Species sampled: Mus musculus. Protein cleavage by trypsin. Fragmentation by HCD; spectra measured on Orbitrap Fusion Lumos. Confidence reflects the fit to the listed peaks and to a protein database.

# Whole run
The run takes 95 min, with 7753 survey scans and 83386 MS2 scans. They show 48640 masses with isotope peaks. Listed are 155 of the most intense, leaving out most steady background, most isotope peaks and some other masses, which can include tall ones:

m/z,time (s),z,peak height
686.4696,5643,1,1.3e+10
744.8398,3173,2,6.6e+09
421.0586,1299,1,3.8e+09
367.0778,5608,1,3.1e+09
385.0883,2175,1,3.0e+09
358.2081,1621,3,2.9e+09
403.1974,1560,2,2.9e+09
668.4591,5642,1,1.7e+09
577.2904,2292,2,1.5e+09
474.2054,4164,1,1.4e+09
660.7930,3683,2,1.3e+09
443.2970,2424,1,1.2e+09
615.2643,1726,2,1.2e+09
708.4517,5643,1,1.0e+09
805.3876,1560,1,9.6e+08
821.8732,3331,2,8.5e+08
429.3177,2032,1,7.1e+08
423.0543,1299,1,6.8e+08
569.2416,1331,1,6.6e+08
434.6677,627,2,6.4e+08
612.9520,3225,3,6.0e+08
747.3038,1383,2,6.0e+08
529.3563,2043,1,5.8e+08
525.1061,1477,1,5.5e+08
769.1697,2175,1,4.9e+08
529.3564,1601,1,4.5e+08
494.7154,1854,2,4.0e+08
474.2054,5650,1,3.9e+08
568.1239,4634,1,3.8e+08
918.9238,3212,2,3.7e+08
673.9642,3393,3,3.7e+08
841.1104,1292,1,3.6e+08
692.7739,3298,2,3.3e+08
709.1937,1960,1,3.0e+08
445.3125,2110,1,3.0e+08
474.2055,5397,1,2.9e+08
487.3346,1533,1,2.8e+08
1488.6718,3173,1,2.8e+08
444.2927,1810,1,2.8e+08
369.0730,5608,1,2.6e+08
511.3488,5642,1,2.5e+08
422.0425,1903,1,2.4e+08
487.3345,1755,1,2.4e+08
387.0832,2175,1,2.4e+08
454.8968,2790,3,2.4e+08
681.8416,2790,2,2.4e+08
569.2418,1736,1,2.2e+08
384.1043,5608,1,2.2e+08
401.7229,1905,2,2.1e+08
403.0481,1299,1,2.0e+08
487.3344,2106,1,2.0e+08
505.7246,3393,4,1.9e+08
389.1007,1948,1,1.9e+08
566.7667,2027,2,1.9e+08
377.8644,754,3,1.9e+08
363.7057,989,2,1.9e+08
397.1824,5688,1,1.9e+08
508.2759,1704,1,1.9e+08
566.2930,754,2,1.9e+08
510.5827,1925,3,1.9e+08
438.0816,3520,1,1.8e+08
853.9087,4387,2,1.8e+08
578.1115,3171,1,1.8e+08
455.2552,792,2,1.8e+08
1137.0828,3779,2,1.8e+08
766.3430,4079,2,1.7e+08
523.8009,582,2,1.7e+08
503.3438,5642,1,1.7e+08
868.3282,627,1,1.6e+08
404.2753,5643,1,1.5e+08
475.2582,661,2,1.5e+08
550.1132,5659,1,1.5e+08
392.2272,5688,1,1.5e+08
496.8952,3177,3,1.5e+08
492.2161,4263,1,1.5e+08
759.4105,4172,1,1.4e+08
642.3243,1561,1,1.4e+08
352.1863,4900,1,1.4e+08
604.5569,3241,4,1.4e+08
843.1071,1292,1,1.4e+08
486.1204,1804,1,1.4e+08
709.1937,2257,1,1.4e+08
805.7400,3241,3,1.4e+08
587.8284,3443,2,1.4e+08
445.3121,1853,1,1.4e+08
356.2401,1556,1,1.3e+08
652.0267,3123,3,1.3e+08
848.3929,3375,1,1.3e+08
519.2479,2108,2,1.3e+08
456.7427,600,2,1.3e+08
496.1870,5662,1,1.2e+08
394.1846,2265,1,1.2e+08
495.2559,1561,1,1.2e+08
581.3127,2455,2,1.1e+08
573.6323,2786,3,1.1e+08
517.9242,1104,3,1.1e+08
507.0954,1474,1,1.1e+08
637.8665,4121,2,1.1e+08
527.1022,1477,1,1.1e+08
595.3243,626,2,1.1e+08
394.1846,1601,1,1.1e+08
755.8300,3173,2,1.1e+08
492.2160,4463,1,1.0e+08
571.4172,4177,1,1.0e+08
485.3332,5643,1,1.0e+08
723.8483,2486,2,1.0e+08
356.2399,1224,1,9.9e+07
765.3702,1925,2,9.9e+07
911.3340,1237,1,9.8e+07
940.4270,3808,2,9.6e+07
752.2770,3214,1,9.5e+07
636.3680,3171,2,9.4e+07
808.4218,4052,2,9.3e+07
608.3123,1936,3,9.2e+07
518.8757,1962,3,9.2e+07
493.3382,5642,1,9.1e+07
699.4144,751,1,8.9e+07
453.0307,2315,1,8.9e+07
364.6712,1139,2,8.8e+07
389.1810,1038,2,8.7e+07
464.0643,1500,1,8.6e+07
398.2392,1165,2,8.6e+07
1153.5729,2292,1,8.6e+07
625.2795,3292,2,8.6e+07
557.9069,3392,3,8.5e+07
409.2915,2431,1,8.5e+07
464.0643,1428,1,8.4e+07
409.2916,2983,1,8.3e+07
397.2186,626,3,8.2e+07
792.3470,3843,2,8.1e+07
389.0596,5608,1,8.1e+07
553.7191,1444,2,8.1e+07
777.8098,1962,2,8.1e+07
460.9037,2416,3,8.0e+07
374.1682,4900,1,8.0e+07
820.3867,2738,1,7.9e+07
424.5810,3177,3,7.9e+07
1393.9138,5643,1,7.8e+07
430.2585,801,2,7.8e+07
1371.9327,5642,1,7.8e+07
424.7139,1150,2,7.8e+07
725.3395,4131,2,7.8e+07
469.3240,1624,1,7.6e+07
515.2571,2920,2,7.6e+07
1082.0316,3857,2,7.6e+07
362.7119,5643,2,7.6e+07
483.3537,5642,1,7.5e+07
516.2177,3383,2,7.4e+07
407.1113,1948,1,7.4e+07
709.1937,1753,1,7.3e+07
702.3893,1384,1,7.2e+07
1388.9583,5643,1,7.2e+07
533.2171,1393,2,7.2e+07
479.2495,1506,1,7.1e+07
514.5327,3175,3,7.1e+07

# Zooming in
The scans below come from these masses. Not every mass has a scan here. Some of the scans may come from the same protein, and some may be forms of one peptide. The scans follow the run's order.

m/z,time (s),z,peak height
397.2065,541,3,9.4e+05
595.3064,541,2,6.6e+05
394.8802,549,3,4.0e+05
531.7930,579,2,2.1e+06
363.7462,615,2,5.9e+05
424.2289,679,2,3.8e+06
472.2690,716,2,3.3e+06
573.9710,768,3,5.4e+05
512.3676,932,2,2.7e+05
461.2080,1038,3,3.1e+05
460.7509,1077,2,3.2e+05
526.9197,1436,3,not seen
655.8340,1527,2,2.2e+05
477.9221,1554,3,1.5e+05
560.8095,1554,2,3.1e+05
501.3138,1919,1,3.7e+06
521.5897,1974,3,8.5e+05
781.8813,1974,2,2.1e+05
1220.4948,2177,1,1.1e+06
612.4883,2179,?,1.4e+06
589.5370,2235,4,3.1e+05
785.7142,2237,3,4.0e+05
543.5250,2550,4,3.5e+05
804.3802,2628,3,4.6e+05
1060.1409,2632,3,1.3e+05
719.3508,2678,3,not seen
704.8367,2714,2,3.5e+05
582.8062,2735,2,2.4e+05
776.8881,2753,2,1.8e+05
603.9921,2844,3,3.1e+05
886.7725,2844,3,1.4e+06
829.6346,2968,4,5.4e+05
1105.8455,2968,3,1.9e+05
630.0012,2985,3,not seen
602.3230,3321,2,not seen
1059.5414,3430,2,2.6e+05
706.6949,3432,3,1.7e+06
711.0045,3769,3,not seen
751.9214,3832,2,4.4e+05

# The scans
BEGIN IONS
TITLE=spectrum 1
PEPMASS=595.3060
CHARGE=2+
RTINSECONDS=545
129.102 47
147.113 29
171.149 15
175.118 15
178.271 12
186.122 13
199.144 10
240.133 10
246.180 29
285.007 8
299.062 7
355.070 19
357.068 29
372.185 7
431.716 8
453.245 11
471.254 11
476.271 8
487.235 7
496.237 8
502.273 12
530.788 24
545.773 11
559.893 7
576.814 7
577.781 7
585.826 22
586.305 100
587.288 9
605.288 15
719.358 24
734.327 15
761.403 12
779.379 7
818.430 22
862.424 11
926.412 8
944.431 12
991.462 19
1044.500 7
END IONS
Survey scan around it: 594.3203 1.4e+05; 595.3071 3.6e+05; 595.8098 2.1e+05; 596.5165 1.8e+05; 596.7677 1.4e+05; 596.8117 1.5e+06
Explained peaks: 147.113 (y1), 246.180 (y2), 476.271 (y4), 719.358 (y6), 818.430 (y7), 502.273 (y9(2+)), 530.788 (y10(2+)), 372.185 (b4), 471.254 (b5), 944.431 (b9), 129.102 (y1-H2O), 453.245 (b5-H2O), 926.412 (b9-H2O), 586.305 (parent-H2O(2+)), 186.122 (internal GK)
Assignment: EGGKVNETEVK [0.99]
From: Microtubule-associated protein 2 (Map2, P20357)

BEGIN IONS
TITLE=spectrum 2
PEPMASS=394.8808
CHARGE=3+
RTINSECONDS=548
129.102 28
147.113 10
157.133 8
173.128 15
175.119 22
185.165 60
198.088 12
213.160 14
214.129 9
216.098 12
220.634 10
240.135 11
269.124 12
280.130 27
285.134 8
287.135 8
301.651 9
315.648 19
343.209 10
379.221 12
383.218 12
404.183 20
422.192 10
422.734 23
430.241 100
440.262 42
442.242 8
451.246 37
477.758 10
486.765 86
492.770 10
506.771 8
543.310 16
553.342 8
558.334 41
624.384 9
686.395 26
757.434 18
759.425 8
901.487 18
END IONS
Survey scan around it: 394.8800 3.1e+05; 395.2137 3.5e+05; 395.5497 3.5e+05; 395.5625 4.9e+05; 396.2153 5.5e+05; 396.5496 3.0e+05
Explained peaks: 175.119 (y1), 343.209 (y3), 440.262 (y4), 220.634 (y4(2+)), 553.342 (y5), 624.384 (y6), 285.134 (b2), 422.192 (b3), 280.130 (b4(2+)), 315.648 (b5(2+)), 404.183 (b3-H2O)
Assignment: HFHHALPPAR [0.99]
From: Neurosecretory protein VGF (Vgf, Q0VGU4)
Apparently also in the isolation window: VLAGSAQKPASR [z=3] - 213.160 (b2), 430.241 (y4), 558.334 (y5), 686.395 (y6), 757.434 (y7), 901.487 (y9)

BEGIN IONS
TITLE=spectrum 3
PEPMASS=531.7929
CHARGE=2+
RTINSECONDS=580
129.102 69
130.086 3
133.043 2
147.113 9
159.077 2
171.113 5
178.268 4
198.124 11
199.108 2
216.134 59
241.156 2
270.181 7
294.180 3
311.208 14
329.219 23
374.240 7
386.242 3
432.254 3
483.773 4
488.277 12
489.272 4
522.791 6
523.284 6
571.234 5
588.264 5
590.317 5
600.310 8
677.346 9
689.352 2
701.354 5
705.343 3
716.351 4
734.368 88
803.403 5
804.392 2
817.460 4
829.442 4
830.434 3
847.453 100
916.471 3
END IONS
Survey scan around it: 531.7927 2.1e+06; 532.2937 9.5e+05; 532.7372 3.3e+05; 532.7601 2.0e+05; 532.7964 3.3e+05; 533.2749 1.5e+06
Explained peaks: 147.113 (y1), 374.240 (y3), 489.272 (y4), 590.317 (y5), 677.346 (y6), 734.368 (y7), 847.453 (y8), 488.277 (y9(2+)), 216.134 (b2), 329.219 (b3), 386.242 (b4), 689.352 (b7), 916.471 (b9), 129.102 (y1-H2O), 130.086 (y1-NH3), 716.351 (y7-H2O), 829.442 (y8-H2O), 830.434 (y8-NH3), 198.124 (b2-H2O), 199.108 (b2-NH3), 311.208 (b3-H2O), 522.791 (parent-H2O(2+)), 523.284 (parent-NH3(2+)), 171.113 (internal IG)
Assignment: SKIGSTDNIK [0.99]
From: Microtubule-associated protein 2 (Map2, P20357)

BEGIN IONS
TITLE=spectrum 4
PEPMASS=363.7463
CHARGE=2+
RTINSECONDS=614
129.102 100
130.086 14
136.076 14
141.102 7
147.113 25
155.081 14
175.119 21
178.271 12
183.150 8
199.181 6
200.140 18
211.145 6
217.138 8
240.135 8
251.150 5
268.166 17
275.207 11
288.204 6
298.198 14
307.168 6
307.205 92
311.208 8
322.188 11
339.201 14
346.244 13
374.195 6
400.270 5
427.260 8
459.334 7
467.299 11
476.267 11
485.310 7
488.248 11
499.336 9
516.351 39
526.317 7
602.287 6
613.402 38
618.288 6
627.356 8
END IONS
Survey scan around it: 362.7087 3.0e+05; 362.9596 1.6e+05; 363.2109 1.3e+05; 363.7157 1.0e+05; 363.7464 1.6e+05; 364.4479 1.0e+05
Explained peaks: 147.113 (y1), 275.207 (y2), 346.244 (y3), 459.334 (y4), 516.351 (y5), 613.402 (y6), 307.205 (y6(2+)), 211.145 (b2), 268.166 (b3), 129.102 (y1-H2O), 130.086 (y1-NH3), 183.150 (a2), 155.081 (internal PG), 200.140 (internal AK), 339.201 (internal PGIA), 467.299 (internal PGIAK)
Assignment: LPGIAKK [0.99]
From: Reticulon-3 (Rtn3, Q9ES97)

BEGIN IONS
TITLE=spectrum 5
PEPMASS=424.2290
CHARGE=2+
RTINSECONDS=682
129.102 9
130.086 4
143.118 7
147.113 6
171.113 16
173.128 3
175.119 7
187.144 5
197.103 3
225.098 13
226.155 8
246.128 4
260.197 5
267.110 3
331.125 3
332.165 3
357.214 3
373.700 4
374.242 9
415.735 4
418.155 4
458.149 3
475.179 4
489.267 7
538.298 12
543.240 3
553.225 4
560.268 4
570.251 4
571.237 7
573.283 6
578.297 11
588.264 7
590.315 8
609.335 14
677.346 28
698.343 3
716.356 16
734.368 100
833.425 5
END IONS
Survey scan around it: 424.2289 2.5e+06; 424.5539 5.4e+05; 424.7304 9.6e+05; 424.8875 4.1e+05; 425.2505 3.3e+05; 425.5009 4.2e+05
Compared with scan 3, the neutral mass is about 215.13 Da lighter. The peaks in common include that scan's y1, y3, y4, y5, y6 and y7. Moved by the same mass: that scan's b4 to 171.113 (b2 here).
Explained peaks: 147.113 (y1), 260.197 (y2), 374.242 (y3), 489.267 (y4), 590.315 (y5), 677.346 (y6), 734.368 (y7), 171.113 (b2), 588.264 (b6), 129.102 (y1-H2O), 130.086 (y1-NH3), 357.214 (y3-NH3), 573.283 (y5-NH3), 716.356 (y7-H2O), 570.251 (b6-H2O), 571.237 (b6-NH3), 143.118 (a2), 560.268 (a6), 331.125 (internal TDN), 418.155 (internal STDN)
Assignment: IGSTDNIK [0.99]
From: Microtubule-associated protein 2 (Map2, P20357)

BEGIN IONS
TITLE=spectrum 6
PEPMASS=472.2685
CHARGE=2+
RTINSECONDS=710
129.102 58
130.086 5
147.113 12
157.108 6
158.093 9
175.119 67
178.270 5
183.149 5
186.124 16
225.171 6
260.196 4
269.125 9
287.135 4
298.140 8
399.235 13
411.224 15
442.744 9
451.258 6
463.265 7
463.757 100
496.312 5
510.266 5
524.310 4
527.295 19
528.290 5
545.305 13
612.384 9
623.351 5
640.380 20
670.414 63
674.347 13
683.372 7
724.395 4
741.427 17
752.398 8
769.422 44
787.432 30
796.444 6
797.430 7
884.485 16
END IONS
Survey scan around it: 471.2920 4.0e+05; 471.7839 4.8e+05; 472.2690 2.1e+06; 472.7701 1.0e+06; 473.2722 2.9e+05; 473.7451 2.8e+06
Explained peaks: 175.119 (y1), 545.305 (y4), 674.347 (y5), 787.432 (y6), 399.235 (b3), 527.295 (b4), 640.380 (b5), 769.422 (b6), 157.108 (y1-H2O), 158.093 (y1-NH3), 287.135 (y2-NH3), 510.266 (b4-NH3), 623.351 (b5-NH3), 752.398 (b6-NH3), 612.384 (a5), 741.427 (a6), 463.265 (parent-H2O(2+)), 463.757 (parent-NH3(2+))
Assignment: RLEQLER [0.90]

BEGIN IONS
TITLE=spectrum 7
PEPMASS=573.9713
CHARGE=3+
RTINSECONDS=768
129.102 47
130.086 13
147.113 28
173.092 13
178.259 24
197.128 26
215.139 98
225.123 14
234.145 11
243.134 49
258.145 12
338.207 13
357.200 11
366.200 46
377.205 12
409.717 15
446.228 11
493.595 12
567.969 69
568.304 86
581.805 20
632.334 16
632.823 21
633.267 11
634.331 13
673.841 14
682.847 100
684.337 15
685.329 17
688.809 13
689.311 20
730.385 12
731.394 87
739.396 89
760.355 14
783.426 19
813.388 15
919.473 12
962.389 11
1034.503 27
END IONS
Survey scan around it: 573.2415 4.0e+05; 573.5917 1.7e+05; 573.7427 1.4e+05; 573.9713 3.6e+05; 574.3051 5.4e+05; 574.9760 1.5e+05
Explained peaks: 147.113 (y1), 377.205 (y3), 731.394 (y6), 366.200 (y6(2+)), 409.717 (y7(2+)), 919.473 (y8), 1034.503 (y9), 581.805 (y10(2+)), 632.334 (y11(2+)), 682.847 (y12(2+)), 739.396 (y13(2+)), 243.134 (b2), 129.102 (y1-H2O), 130.086 (y1-NH3), 258.145 (y2-H2O), 357.200 (y6-H2O(2+)), 673.841 (y12-H2O(2+)), 730.385 (y13-H2O(2+)), 225.123 (b2-H2O), 338.207 (b3-H2O), 783.426 (b7-H2O), 215.139 (a2), 567.969 (parent-H2O(3+)), 568.304 (parent-NH3(3+)), 446.228 (internal TTKD)
Assignment: ELITTKDTSPEKTEK [0.99]
From: Microtubule-associated protein 2 (Map2, P20357)

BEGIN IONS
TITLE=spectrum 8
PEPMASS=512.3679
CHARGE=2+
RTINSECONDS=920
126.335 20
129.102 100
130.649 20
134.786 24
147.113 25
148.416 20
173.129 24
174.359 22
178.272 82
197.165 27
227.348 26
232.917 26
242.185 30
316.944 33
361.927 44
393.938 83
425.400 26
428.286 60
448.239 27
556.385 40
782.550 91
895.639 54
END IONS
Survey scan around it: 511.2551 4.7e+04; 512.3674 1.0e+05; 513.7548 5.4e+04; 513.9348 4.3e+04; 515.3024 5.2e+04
Explained peaks: 147.113 (y1), 428.286 (y4), 556.385 (y5), 782.550 (y7), 895.639 (y8), 242.185 (b2), 129.102 (y1-H2O)
Assignment: KLILKPAIK [0.99]
From: Microtubule-associated protein 2 (Map2, P20357)

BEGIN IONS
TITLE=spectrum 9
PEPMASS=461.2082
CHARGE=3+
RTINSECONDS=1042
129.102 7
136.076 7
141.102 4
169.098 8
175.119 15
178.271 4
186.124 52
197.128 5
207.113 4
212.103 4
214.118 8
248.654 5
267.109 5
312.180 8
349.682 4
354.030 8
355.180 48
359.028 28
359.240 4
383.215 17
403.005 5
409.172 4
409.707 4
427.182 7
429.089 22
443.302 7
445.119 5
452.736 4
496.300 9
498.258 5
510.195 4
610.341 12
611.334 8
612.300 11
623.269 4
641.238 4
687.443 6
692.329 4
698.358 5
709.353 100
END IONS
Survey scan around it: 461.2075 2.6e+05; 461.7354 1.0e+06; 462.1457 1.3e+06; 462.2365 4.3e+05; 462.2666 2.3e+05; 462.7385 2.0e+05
Explained peaks: 175.119 (y1), 359.240 (y3), 496.300 (y4), 248.654 (y4(2+)), 610.341 (y6), 267.109 (b2), 510.195 (b5), 641.238 (b6)
Assignment: HEAGDMMGGHAIR [0.90]
From: Cathepsin B (Ctsb, P10605)

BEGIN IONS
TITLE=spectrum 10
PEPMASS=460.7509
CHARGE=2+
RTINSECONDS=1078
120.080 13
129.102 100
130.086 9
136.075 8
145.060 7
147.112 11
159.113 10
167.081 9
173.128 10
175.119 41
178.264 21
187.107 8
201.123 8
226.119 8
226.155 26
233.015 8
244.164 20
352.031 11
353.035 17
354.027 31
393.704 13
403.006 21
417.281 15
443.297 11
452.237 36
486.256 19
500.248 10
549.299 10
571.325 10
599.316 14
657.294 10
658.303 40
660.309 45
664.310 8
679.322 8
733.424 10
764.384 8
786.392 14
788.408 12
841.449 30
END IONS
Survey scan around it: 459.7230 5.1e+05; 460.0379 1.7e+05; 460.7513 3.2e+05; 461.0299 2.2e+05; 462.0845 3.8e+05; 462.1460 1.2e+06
Explained peaks: 175.119 (y1), 764.384 (y6), 500.248 (b4), 599.316 (b5), 452.237 (parent-NH3(2+)), 120.080 (Imm-F)
Assignment: RDEVVFR [0.95]
From: Histone deacetylase 11 (Hdac11, Q91WA3)

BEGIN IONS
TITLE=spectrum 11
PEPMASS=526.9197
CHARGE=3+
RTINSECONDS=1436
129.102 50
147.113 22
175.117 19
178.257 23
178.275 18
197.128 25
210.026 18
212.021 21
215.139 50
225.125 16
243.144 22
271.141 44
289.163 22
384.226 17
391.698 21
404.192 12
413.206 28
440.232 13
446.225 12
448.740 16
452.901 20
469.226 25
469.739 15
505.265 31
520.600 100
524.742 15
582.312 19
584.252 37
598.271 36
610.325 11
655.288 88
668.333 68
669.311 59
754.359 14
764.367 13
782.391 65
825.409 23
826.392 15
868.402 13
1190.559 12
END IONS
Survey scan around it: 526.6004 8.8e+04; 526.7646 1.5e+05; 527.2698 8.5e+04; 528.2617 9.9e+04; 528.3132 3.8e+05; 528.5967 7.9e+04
Explained peaks: 175.117 (y1), 469.226 (y3), 584.252 (y4), 655.288 (y5), 754.359 (y6), 868.402 (y7), 825.409 (b7), 413.206 (b7(2+))
Assignment: KHIM[Oxidation]GQNVADYMR [0.99]
From: Large ribosomal subunit protein uL18 (Rpl5, P47962)

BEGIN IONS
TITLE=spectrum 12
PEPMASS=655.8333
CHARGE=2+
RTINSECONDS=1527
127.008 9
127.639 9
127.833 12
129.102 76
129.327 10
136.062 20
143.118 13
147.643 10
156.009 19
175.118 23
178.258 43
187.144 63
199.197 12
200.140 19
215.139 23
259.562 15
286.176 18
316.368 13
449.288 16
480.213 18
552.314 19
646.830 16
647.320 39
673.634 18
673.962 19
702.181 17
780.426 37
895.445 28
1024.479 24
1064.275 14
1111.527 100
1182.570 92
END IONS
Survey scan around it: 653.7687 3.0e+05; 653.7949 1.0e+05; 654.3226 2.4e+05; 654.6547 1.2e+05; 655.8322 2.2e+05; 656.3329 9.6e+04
Explained peaks: 175.118 (y1), 552.314 (y4), 780.426 (y6), 895.445 (y7), 1024.479 (y8), 1111.527 (y9), 1182.570 (y10), 200.140 (b2), 646.830 (parent-H2O(2+)), 647.320 (parent-NH3(2+)), 187.144 (internal TL-CO), 215.139 (internal TL)
Assignment: KASEDVEYTLR [0.99]
From: Proton myo-inositol cotransporter (Slc2a13, Q3UHK1)

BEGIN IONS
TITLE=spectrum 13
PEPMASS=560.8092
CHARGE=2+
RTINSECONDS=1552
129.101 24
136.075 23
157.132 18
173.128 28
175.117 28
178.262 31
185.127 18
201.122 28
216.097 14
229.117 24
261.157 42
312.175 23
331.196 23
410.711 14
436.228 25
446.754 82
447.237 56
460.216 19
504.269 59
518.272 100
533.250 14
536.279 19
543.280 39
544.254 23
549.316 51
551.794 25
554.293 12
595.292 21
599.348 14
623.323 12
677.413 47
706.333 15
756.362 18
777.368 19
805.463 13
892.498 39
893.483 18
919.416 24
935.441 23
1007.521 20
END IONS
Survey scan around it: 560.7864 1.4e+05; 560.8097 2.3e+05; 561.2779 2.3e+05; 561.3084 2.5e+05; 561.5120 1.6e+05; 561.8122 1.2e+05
Explained peaks: 175.117 (y1), 436.228 (y3), 549.316 (y4), 677.413 (y5), 805.463 (y6), 892.498 (y7), 446.754 (y7(2+)), 1007.521 (y8), 504.269 (y8(2+)), 229.117 (b2), 554.293 (b5-H2O), 201.122 (a2), 551.794 (parent-H2O(2+))
Assignment: IDSQKLNFR [0.99]
From: Microtubule-associated protein 2 (Map2, P20357)

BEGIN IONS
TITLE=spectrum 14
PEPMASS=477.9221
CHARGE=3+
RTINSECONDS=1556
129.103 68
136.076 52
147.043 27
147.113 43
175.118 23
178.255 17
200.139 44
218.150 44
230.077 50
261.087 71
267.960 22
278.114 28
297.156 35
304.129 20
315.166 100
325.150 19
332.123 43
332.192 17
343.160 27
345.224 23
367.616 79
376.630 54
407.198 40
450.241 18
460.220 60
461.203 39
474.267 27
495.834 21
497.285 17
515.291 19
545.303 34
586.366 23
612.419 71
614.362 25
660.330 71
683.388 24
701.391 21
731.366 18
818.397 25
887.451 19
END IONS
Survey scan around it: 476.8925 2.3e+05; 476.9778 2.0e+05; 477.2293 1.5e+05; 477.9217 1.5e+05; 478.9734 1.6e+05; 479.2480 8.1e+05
Explained peaks: 175.118 (y1), 345.224 (y3), 474.267 (y4), 545.303 (y5), 660.330 (y6), 731.366 (y7), 818.397 (y8), 515.291 (b5), 614.362 (b6), 701.391 (b7), 887.451 (b9), 497.285 (b5-H2O), 683.388 (b7-H2O), 586.366 (a6)
Assignment: SRLASVSADAEVAR [0.99]
From: Microtubule-associated protein 2 (Map2, P20357)

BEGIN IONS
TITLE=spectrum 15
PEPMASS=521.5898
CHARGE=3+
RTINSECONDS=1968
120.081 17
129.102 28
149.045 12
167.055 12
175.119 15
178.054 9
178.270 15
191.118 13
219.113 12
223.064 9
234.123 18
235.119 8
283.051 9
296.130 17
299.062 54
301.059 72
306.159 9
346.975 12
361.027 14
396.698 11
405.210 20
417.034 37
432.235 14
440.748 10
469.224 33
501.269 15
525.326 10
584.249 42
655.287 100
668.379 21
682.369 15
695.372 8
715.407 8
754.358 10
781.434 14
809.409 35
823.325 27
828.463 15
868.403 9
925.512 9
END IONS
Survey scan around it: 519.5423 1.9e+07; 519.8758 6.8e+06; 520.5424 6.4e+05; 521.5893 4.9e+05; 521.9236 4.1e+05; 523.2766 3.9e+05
Against scan 11, this peptide measures about 15.99 Da lighter. Recurring here: scan 11's y1, y3, y4, y5, y6 and y7. Shifted by that mass, divided by the ion's charge: scan 11's b7 to 809.409, b7(2+) to 405.210.
Explained peaks: 175.119 (y1), 306.159 (y2), 469.224 (y3), 235.119 (y3(2+)), 584.249 (y4), 655.287 (y5), 754.358 (y6), 868.403 (y7), 695.372 (b6), 809.409 (b7), 405.210 (b7(2+)), 396.698 (b7-NH3(2+))
Assignment: KHIMGQNVADYMR [0.99]
From: Large ribosomal subunit protein uL18 (Rpl5, P47962)

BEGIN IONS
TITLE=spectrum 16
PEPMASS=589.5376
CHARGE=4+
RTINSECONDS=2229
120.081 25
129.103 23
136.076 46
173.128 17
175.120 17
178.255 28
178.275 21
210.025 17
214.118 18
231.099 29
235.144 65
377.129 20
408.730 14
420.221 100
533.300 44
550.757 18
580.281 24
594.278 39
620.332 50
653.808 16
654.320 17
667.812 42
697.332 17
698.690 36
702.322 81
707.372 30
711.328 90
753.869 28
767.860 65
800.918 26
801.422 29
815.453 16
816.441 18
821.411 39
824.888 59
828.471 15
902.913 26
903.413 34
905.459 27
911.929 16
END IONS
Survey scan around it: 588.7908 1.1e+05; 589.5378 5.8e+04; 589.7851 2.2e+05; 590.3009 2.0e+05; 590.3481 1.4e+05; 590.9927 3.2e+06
Explained peaks: 175.120 (y1), 420.221 (y4), 533.300 (y5), 620.332 (y6), 707.372 (y7), 821.411 (y8), 550.757 (b10(2+)), 594.278 (b11(2+)), 667.812 (b12(2+)), 711.328 (b13(2+)), 767.860 (b14(2+)), 824.888 (b15(2+)), 911.929 (b17(2+)), 702.322 (b13-H2O(2+)), 902.913 (b17-H2O(2+)), 903.413 (b17-NH3(2+)), 120.081 (Imm-F)
Assignment: RGVSGDREENSFSLNSSISSAR [0.90]
From: Microtubule-associated protein 2 (Map2, P20357)

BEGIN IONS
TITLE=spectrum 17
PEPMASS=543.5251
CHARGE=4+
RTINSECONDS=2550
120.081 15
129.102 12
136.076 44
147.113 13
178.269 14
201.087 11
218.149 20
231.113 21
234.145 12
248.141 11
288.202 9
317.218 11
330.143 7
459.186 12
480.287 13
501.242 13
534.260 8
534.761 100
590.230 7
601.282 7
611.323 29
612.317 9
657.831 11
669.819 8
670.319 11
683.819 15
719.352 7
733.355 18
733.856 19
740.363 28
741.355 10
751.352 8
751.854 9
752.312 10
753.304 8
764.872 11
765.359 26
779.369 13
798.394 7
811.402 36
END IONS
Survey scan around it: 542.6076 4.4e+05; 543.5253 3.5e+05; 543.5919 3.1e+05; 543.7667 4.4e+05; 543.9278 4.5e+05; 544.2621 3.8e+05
Explained peaks: 147.113 (y1), 234.145 (y2), 601.282 (y10(2+)), 657.831 (y11(2+)), 129.102 (y1-H2O), 740.363 (b7-H2O), 741.355 (b7-NH3)
Assignment: ANDKLDTVLEKSEEHIDSK [0.60]
From: Microtubule-associated protein 2 (Map2, P20357), if the peptide is right

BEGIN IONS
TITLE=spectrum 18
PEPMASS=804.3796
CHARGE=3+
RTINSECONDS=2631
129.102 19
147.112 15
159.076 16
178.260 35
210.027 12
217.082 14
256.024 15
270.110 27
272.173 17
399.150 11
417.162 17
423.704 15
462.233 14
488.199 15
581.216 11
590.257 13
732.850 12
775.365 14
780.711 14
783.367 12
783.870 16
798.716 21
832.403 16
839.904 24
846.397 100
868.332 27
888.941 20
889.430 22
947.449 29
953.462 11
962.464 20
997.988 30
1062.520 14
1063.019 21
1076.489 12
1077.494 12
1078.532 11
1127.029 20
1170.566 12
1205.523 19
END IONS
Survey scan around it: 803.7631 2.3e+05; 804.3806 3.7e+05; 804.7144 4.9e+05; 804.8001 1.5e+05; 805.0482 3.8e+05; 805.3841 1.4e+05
Explained peaks: 147.112 (y1), 462.233 (y3), 846.397 (y7), 423.704 (y7(2+)), 947.449 (y8), 1076.489 (y9), 1205.523 (y10), 775.365 (y13(2+)), 888.941 (y15(2+)), 962.464 (y16(2+)), 997.988 (y17(2+)), 1062.520 (y18(2+)), 1127.029 (y19(2+)), 1170.566 (y20(2+)), 159.076 (b2), 417.162 (b4), 488.199 (b5), 732.850 (b13(2+)), 783.367 (b14(2+)), 129.102 (y1-H2O), 953.462 (y16-H2O(2+)), 270.110 (b3-H2O), 399.150 (b4-H2O), 798.716 (parent-NH3(3+)), 217.082 (internal SE), 783.870 (b14(2+) 13C), 1063.019 (y18(2+) 13C), 1077.494 (y9 13C)
Assignment: ASEEAFVKESKEETPGTEWEK [0.99]
From: Clathrin light chain B (Cltb, Q6IRU5)

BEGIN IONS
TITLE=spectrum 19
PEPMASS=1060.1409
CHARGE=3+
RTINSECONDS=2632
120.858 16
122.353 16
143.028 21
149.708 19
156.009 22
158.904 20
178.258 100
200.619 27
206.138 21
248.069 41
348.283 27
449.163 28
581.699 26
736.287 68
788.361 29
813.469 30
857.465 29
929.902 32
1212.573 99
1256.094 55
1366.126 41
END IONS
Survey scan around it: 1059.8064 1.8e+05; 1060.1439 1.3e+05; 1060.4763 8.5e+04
Explained peaks: 1212.573 (y21(2+)), 1256.094 (y22(2+)), 1366.126 (y24(2+)), 248.069 (b2)
Assignment: SC[Carbamidomethyl]EAGYSPSYKEDKHFGYTSYSVSN[Deamidated]SVK [0.30]
From: Cathepsin B (Ctsb, P10605), if the peptide is right

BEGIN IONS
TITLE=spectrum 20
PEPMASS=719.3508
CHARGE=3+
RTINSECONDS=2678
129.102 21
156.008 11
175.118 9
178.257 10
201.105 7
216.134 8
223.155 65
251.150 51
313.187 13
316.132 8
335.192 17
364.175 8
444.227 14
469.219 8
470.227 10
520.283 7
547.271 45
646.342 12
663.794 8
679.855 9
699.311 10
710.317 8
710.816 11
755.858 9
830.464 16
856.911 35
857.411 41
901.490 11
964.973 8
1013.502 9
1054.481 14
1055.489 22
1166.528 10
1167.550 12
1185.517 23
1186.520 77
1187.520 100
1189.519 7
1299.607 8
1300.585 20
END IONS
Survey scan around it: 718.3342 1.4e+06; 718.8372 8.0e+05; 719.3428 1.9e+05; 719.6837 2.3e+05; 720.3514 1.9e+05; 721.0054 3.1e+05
Explained peaks: 335.192 (y3), 547.271 (y5), 646.342 (y6), 830.464 (y8), 901.490 (y9), 856.911 (y16(2+)), 316.132 (b3), 444.227 (b4), 364.175 (b7(2+)), 663.794 (b12(2+)), 699.311 (b13(2+)), 755.858 (b14(2+)), 129.102 (y1-H2O), 216.134 (y2-H2O), 710.317 (b7-NH3), 201.105 (a2), 313.187 (internal PSK), 857.411 (y16(2+) 13C)
Assignment: MPSKPGEDFEHAALVPDTSK [0.90]
From: Microtubule-associated protein 2 (Map2, P20357)

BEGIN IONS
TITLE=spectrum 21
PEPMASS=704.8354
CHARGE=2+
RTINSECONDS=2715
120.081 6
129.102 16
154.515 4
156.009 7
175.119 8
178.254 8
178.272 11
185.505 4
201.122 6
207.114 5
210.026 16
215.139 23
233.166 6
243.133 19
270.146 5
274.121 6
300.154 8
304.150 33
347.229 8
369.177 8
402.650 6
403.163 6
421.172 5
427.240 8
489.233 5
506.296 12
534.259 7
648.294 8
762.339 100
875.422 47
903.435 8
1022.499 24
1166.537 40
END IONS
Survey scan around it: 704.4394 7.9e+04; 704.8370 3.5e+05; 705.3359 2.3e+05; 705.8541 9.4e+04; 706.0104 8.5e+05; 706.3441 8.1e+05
Explained peaks: 175.119 (y1), 648.294 (y6), 762.339 (y8), 875.422 (y9), 1022.499 (y10), 1166.537 (y12), 243.133 (b2), 300.154 (b3), 534.259 (b5), 369.177 (b4-H2O), 215.139 (a2), 421.172 (internal EGSF), 120.081 (Imm-F)
Assignment: LEGSFLGGSEAGER [0.99]
From: Neurosecretory protein VGF (Vgf, Q0VGU4)

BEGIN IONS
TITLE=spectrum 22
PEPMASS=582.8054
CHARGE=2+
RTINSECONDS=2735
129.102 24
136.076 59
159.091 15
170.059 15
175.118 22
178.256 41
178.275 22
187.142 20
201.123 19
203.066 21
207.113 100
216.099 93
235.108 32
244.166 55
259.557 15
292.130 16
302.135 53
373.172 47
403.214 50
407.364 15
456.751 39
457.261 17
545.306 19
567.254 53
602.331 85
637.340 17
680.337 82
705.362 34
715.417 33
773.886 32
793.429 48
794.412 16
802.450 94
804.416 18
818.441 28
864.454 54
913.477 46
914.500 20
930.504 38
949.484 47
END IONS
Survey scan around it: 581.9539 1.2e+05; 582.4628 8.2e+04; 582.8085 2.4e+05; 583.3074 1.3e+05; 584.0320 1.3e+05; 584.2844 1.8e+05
Explained peaks: 244.166 (y2), 545.306 (y5), 602.331 (y6), 715.417 (y7), 802.450 (y8), 930.504 (y9), 235.108 (b2), 129.102 (y1-H2O), 913.477 (y9-NH3), 456.751 (y9-H2O(2+)), 207.113 (a2), 136.076 (Imm-Y)
Assignment: AYQSLGGPFPK [0.99]
From: Neurosecretory protein VGF (Vgf, Q0VGU4)

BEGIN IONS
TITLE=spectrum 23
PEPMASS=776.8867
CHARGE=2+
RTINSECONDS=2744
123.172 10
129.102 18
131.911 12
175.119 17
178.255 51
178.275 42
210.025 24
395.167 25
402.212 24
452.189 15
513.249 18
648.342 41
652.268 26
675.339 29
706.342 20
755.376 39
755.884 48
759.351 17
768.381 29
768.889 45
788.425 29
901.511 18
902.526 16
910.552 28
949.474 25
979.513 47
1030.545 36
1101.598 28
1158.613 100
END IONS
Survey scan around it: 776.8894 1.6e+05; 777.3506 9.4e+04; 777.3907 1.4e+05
Explained peaks: 175.119 (y1), 675.339 (y6), 788.425 (y7), 901.511 (y8), 1030.545 (y9), 1101.598 (y10), 1158.613 (y11), 648.342 (y12(2+)), 395.167 (b3), 452.189 (b4), 652.268 (b6), 768.381 (parent-NH3(2+)), 768.889 (parent-NH3(2+) 13C)
Assignment: [Carbamyl]-VDHGAEIITQSPSR [0.85]
From: Microtubule-associated protein 2 (Map2, P20357)

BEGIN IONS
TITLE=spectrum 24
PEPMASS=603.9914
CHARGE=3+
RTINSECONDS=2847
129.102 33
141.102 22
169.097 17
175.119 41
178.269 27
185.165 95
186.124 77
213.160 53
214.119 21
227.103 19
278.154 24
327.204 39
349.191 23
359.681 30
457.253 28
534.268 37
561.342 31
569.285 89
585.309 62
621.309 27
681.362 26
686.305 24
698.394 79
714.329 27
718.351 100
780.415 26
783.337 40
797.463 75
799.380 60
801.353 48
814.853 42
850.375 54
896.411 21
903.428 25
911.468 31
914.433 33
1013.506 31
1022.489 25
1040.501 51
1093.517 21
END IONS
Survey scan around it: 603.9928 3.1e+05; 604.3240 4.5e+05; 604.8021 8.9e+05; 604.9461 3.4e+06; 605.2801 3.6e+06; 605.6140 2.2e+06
Explained peaks: 175.119 (y1), 457.253 (y4), 585.309 (y5), 698.394 (y6), 797.463 (y7), 780.415 (y14(2+)), 801.353 (b7), 914.433 (b8), 1013.506 (b9), 681.362 (y6-NH3), 783.337 (b7-H2O)
Assignment: LHQYDGSIVVIQNPAR [0.99]
From: Cell adhesion molecule 4 (Cadm4, Q8R464)
Apparently also in the isolation window: NVLGHMQQGGAPSPFDR [z=3] - 214.119 (b2), 327.204 (b3), 534.268 (y4), 718.351 (y6), 903.428 (y9), 1022.489 (b10), 1093.517 (b11)

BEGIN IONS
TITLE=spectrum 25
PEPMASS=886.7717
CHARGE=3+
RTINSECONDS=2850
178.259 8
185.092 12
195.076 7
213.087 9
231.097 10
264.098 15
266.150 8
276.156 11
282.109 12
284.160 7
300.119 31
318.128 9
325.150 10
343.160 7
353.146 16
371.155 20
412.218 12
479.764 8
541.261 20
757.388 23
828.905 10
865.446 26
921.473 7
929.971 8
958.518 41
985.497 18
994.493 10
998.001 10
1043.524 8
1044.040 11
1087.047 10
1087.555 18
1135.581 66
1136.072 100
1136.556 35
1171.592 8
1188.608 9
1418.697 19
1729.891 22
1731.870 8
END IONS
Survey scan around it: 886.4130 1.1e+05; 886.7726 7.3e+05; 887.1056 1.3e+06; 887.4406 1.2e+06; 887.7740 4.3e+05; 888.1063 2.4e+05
Explained peaks: 276.156 (y2), 958.518 (y8), 479.764 (y8(2+)), 1087.555 (y9), 1188.608 (y10), 1418.697 (y12), 1729.891 (y15), 865.446 (y15(2+)), 929.971 (y16(2+)), 1043.524 (y18(2+)), 1087.047 (y19(2+)), 1135.581 (y20(2+)), 231.097 (b2), 318.128 (b3), 1171.592 (y10-NH3), 757.388 (y13-H2O(2+)), 985.497 (y17-NH3(2+)), 213.087 (b2-H2O), 300.119 (b3-H2O), 371.155 (b4-H2O), 185.092 (internal PS), 266.150 (internal PSV-H2O), 284.160 (internal PSV), 343.160 (internal SAPS), 412.218 (internal PSVQ), 541.261 (internal PSVQE)
Assignment: ETSAPSVQEPTLTETEPQTKLDEK [0.99]
From: Microtubule-associated protein 2 (Map2, P20357)

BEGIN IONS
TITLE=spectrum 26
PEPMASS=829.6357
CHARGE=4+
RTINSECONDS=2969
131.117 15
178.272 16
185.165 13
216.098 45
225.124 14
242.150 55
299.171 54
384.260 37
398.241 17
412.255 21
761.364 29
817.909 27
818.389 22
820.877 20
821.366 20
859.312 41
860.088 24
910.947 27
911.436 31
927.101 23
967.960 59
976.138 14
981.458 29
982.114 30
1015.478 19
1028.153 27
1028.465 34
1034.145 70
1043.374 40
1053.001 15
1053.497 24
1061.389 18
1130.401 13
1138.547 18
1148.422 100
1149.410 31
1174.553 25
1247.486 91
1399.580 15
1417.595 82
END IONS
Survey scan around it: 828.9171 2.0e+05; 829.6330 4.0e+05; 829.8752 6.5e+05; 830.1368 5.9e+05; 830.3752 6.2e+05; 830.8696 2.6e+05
Explained peaks: 761.364 (y7), 817.909 (y15(2+)), 910.947 (y17(2+)), 967.960 (y18(2+)), 1053.001 (y20(2+)), 1174.553 (y22(2+)), 927.101 (y26(3+)), 981.458 (y27(3+)), 1034.145 (y29(3+)), 216.098 (b2), 1015.478 (y19-H2O(2+)), 1053.497 (y20(2+) 13C)
Assignment: SQGTYSDTKENGINGELTSADRETAEEVSAR [0.90]
From: Microtubule-associated protein 2 (Map2, P20357)

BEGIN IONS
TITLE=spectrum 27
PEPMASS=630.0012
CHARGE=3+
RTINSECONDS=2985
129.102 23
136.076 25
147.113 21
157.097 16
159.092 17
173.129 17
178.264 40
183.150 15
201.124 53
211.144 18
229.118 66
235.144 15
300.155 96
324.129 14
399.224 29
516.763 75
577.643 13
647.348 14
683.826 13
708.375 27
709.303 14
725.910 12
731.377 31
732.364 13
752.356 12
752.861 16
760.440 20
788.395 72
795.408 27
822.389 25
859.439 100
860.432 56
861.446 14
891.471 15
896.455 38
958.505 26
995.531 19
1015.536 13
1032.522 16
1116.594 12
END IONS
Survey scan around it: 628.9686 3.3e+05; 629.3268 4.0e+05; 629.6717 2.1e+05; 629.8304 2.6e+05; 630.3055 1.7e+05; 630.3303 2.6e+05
Explained peaks: 708.375 (y6), 795.408 (y7), 896.455 (y8), 995.531 (y9), 324.129 (b3), 647.348 (b6), 891.471 (b8), 136.076 (Imm-Y)
Assignment: AHDIPILMVTSGGYQKR with an M+2 precursor [0.90]
From: Histone deacetylase 11 (Hdac11, Q91WA3)

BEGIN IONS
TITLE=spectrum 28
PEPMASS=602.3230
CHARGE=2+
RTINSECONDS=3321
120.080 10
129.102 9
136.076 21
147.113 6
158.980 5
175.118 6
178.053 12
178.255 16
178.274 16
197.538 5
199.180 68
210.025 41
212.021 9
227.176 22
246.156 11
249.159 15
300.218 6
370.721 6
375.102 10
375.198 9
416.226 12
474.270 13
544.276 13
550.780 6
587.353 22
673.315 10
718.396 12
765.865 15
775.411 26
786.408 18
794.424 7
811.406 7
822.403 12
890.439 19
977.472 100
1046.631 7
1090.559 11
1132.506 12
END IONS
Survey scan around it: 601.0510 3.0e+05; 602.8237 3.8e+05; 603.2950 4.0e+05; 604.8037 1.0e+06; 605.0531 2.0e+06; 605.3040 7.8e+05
Explained peaks: 175.118 (y1), 246.156 (y2), 375.198 (y3), 474.270 (y4), 587.353 (y5), 718.396 (y6), 775.411 (y7), 890.439 (y8), 977.472 (y9), 1090.559 (y10), 227.176 (b2), 199.180 (a2)
Assignment: LLSDGMLVEAR [0.99]
From: Histone deacetylase 11 (Hdac11, Q91WA3)

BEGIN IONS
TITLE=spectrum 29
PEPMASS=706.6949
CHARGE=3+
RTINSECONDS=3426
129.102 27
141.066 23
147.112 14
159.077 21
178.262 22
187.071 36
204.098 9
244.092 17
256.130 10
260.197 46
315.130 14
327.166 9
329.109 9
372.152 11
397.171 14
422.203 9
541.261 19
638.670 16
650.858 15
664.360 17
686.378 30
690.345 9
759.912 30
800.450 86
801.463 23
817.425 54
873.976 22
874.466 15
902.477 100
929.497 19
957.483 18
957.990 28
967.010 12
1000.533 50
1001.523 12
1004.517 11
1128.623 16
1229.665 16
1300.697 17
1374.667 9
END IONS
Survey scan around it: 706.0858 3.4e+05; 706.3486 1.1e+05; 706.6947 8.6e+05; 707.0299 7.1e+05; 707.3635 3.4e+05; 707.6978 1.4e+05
Explained peaks: 147.112 (y1), 260.197 (y2), 800.450 (y7), 929.497 (y8), 1000.533 (y9), 1128.623 (y10), 1229.665 (y11), 1300.697 (y12), 650.858 (y12(2+)), 686.378 (y13(2+)), 759.912 (y14(2+)), 817.425 (y15(2+)), 873.976 (y16(2+)), 902.477 (y17(2+)), 187.071 (b2), 315.130 (b3), 372.152 (b4), 129.102 (y1-H2O), 957.990 (y18-NH3(2+)), 159.077 (a2), 244.092 (internal DQ), 541.261 (internal PSQLD)
Assignment: ADQGLDFAATKAEPSQLDIK [0.99]
From: Microtubule-associated protein 2 (Map2, P20357)

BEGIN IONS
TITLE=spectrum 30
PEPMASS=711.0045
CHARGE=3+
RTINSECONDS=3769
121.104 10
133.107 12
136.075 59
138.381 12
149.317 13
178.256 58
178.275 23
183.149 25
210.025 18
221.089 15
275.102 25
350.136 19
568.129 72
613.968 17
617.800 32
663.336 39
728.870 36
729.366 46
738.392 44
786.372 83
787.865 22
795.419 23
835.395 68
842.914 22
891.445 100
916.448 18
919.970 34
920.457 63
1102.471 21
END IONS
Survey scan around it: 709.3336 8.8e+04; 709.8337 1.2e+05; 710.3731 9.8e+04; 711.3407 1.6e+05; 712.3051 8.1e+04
Explained peaks: 738.392 (y7), 795.419 (y8), 663.336 (y12(2+)), 728.870 (y13(2+)), 786.372 (y14(2+)), 842.914 (y15(2+)), 891.445 (y16(2+)), 919.970 (y17(2+)), 350.136 (b3), 275.102 (b2-H2O), 136.075 (Imm-Y), 729.366 (y13(2+) 13C)
Assignment: [Acetyl]-SYGPLDMYRNPGPSGPQPR [0.90]
From: Syntaxin-12 (Stx12, Q9ER00)

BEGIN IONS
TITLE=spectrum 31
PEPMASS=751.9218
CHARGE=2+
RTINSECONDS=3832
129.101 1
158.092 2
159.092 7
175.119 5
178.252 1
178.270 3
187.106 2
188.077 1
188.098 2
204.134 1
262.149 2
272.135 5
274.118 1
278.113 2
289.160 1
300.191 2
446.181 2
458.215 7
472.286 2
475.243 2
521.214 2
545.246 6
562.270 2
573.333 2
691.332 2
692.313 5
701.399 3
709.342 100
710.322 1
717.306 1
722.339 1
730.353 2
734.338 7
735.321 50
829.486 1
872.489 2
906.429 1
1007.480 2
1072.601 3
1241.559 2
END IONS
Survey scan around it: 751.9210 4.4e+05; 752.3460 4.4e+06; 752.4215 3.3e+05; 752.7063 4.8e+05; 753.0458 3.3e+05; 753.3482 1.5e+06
Explained peaks: 175.119 (y1), 262.149 (y2), 472.286 (y4), 573.333 (y5), 701.399 (y6), 872.489 (y7), 1072.601 (y9), 187.106 (b2), 300.191 (b3), 158.092 (y1-NH3)
Assignment: SVLMSLK[Carbamyl]QTPLSR [0.35]
From: Clathrin light chain B (Cltb, Q6IRU5), if the peptide is right

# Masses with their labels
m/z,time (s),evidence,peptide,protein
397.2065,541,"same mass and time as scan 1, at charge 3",EGGKVNETEVK,Map2
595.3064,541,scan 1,EGGKVNETEVK,Map2
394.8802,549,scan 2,HFHHALPPAR,Vgf
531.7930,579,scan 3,SKIGSTDNIK,Map2
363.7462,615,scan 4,LPGIAKK,Rtn3
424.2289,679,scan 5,IGSTDNIK,Map2
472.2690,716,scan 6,RLEQLER,-
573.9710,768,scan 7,ELITTKDTSPEKTEK,Map2
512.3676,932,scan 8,KLILKPAIK,Map2
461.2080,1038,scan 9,HEAGDMMGGHAIR,Ctsb
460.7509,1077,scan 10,RDEVVFR,Hdac11
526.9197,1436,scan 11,KHIM[Oxidation]GQNVADYMR,Rpl5
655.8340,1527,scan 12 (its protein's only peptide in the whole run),KASEDVEYTLR,Slc2a13 (rests on one peptide)
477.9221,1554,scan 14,SRLASVSADAEVAR,Map2
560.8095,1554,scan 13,IDSQKLNFR,Map2
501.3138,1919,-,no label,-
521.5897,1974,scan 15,KHIMGQNVADYMR,Rpl5
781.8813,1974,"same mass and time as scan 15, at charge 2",KHIMGQNVADYMR,Rpl5
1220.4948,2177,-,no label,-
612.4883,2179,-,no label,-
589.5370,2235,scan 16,RGVSGDREENSFSLNSSISSAR,Map2
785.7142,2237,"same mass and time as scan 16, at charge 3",RGVSGDREENSFSLNSSISSAR,Map2
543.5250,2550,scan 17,ANDKLDTVLEKSEEHIDSK (uncertain),"Map2, if the peptide is right"
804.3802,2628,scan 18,ASEEAFVKESKEETPGTEWEK,Cltb
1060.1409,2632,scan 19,SC[Carbamidomethyl]EAGYSPSYKEDKHFGYTSYSVSN[Deamidated]SVK (only a guess),"Ctsb, if the peptide is right"
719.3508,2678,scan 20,MPSKPGEDFEHAALVPDTSK,Map2
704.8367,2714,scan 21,LEGSFLGGSEAGER,Vgf
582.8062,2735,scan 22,AYQSLGGPFPK,Vgf
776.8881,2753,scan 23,[Carbamyl]-VDHGAEIITQSPSR,Map2
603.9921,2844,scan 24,LHQYDGSIVVIQNPAR,Cadm4
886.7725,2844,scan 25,ETSAPSVQEPTLTETEPQTKLDEK,Map2
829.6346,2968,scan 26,SQGTYSDTKENGINGELTSADRETAEEVSAR,Map2
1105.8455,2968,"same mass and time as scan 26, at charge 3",SQGTYSDTKENGINGELTSADRETAEEVSAR,Map2
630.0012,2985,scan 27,AHDIPILMVTSGGYQKR with an M+2 precursor,Hdac11
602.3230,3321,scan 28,LLSDGMLVEAR,Hdac11
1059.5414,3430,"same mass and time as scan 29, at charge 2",ADQGLDFAATKAEPSQLDIK,Map2
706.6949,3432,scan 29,ADQGLDFAATKAEPSQLDIK,Map2
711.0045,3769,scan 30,[Acetyl]-SYGPLDMYRNPGPSGPQPR,Stx12
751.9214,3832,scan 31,SVLMSLK[Carbamyl]QTPLSR (only a guess),"Cltb, if the peptide is right"

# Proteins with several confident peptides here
- Scans 1, 3, 5, 7, 8, 13, 14, 16, 20, 23, 25, 26 and 29: 13 peptides of Microtubule-associated protein 2 (Map2, P20357). These scans cover residues 63-93, 184-203, 420-443, 819-832, 1005-1019, 1036-1055, 1107-1117, 1489-1497, 1557-1578, 1676-1685, 1758-1766 and 1773-1786 of its 1828 residues. Scan 17 may belong here too.
- Scans 2, 21 and 22: 3 peptides of Neurosecretory protein VGF (Vgf, Q0VGU4). These scans cover residues 271-281, 285-298 and 567-576 of its 617 residues.
- Scans 10, 27 and 28: 3 peptides of Histone deacetylase 11 (Hdac11, Q91WA3). These scans cover residues 54-64, 281-287 and 291-307 of its 347 residues.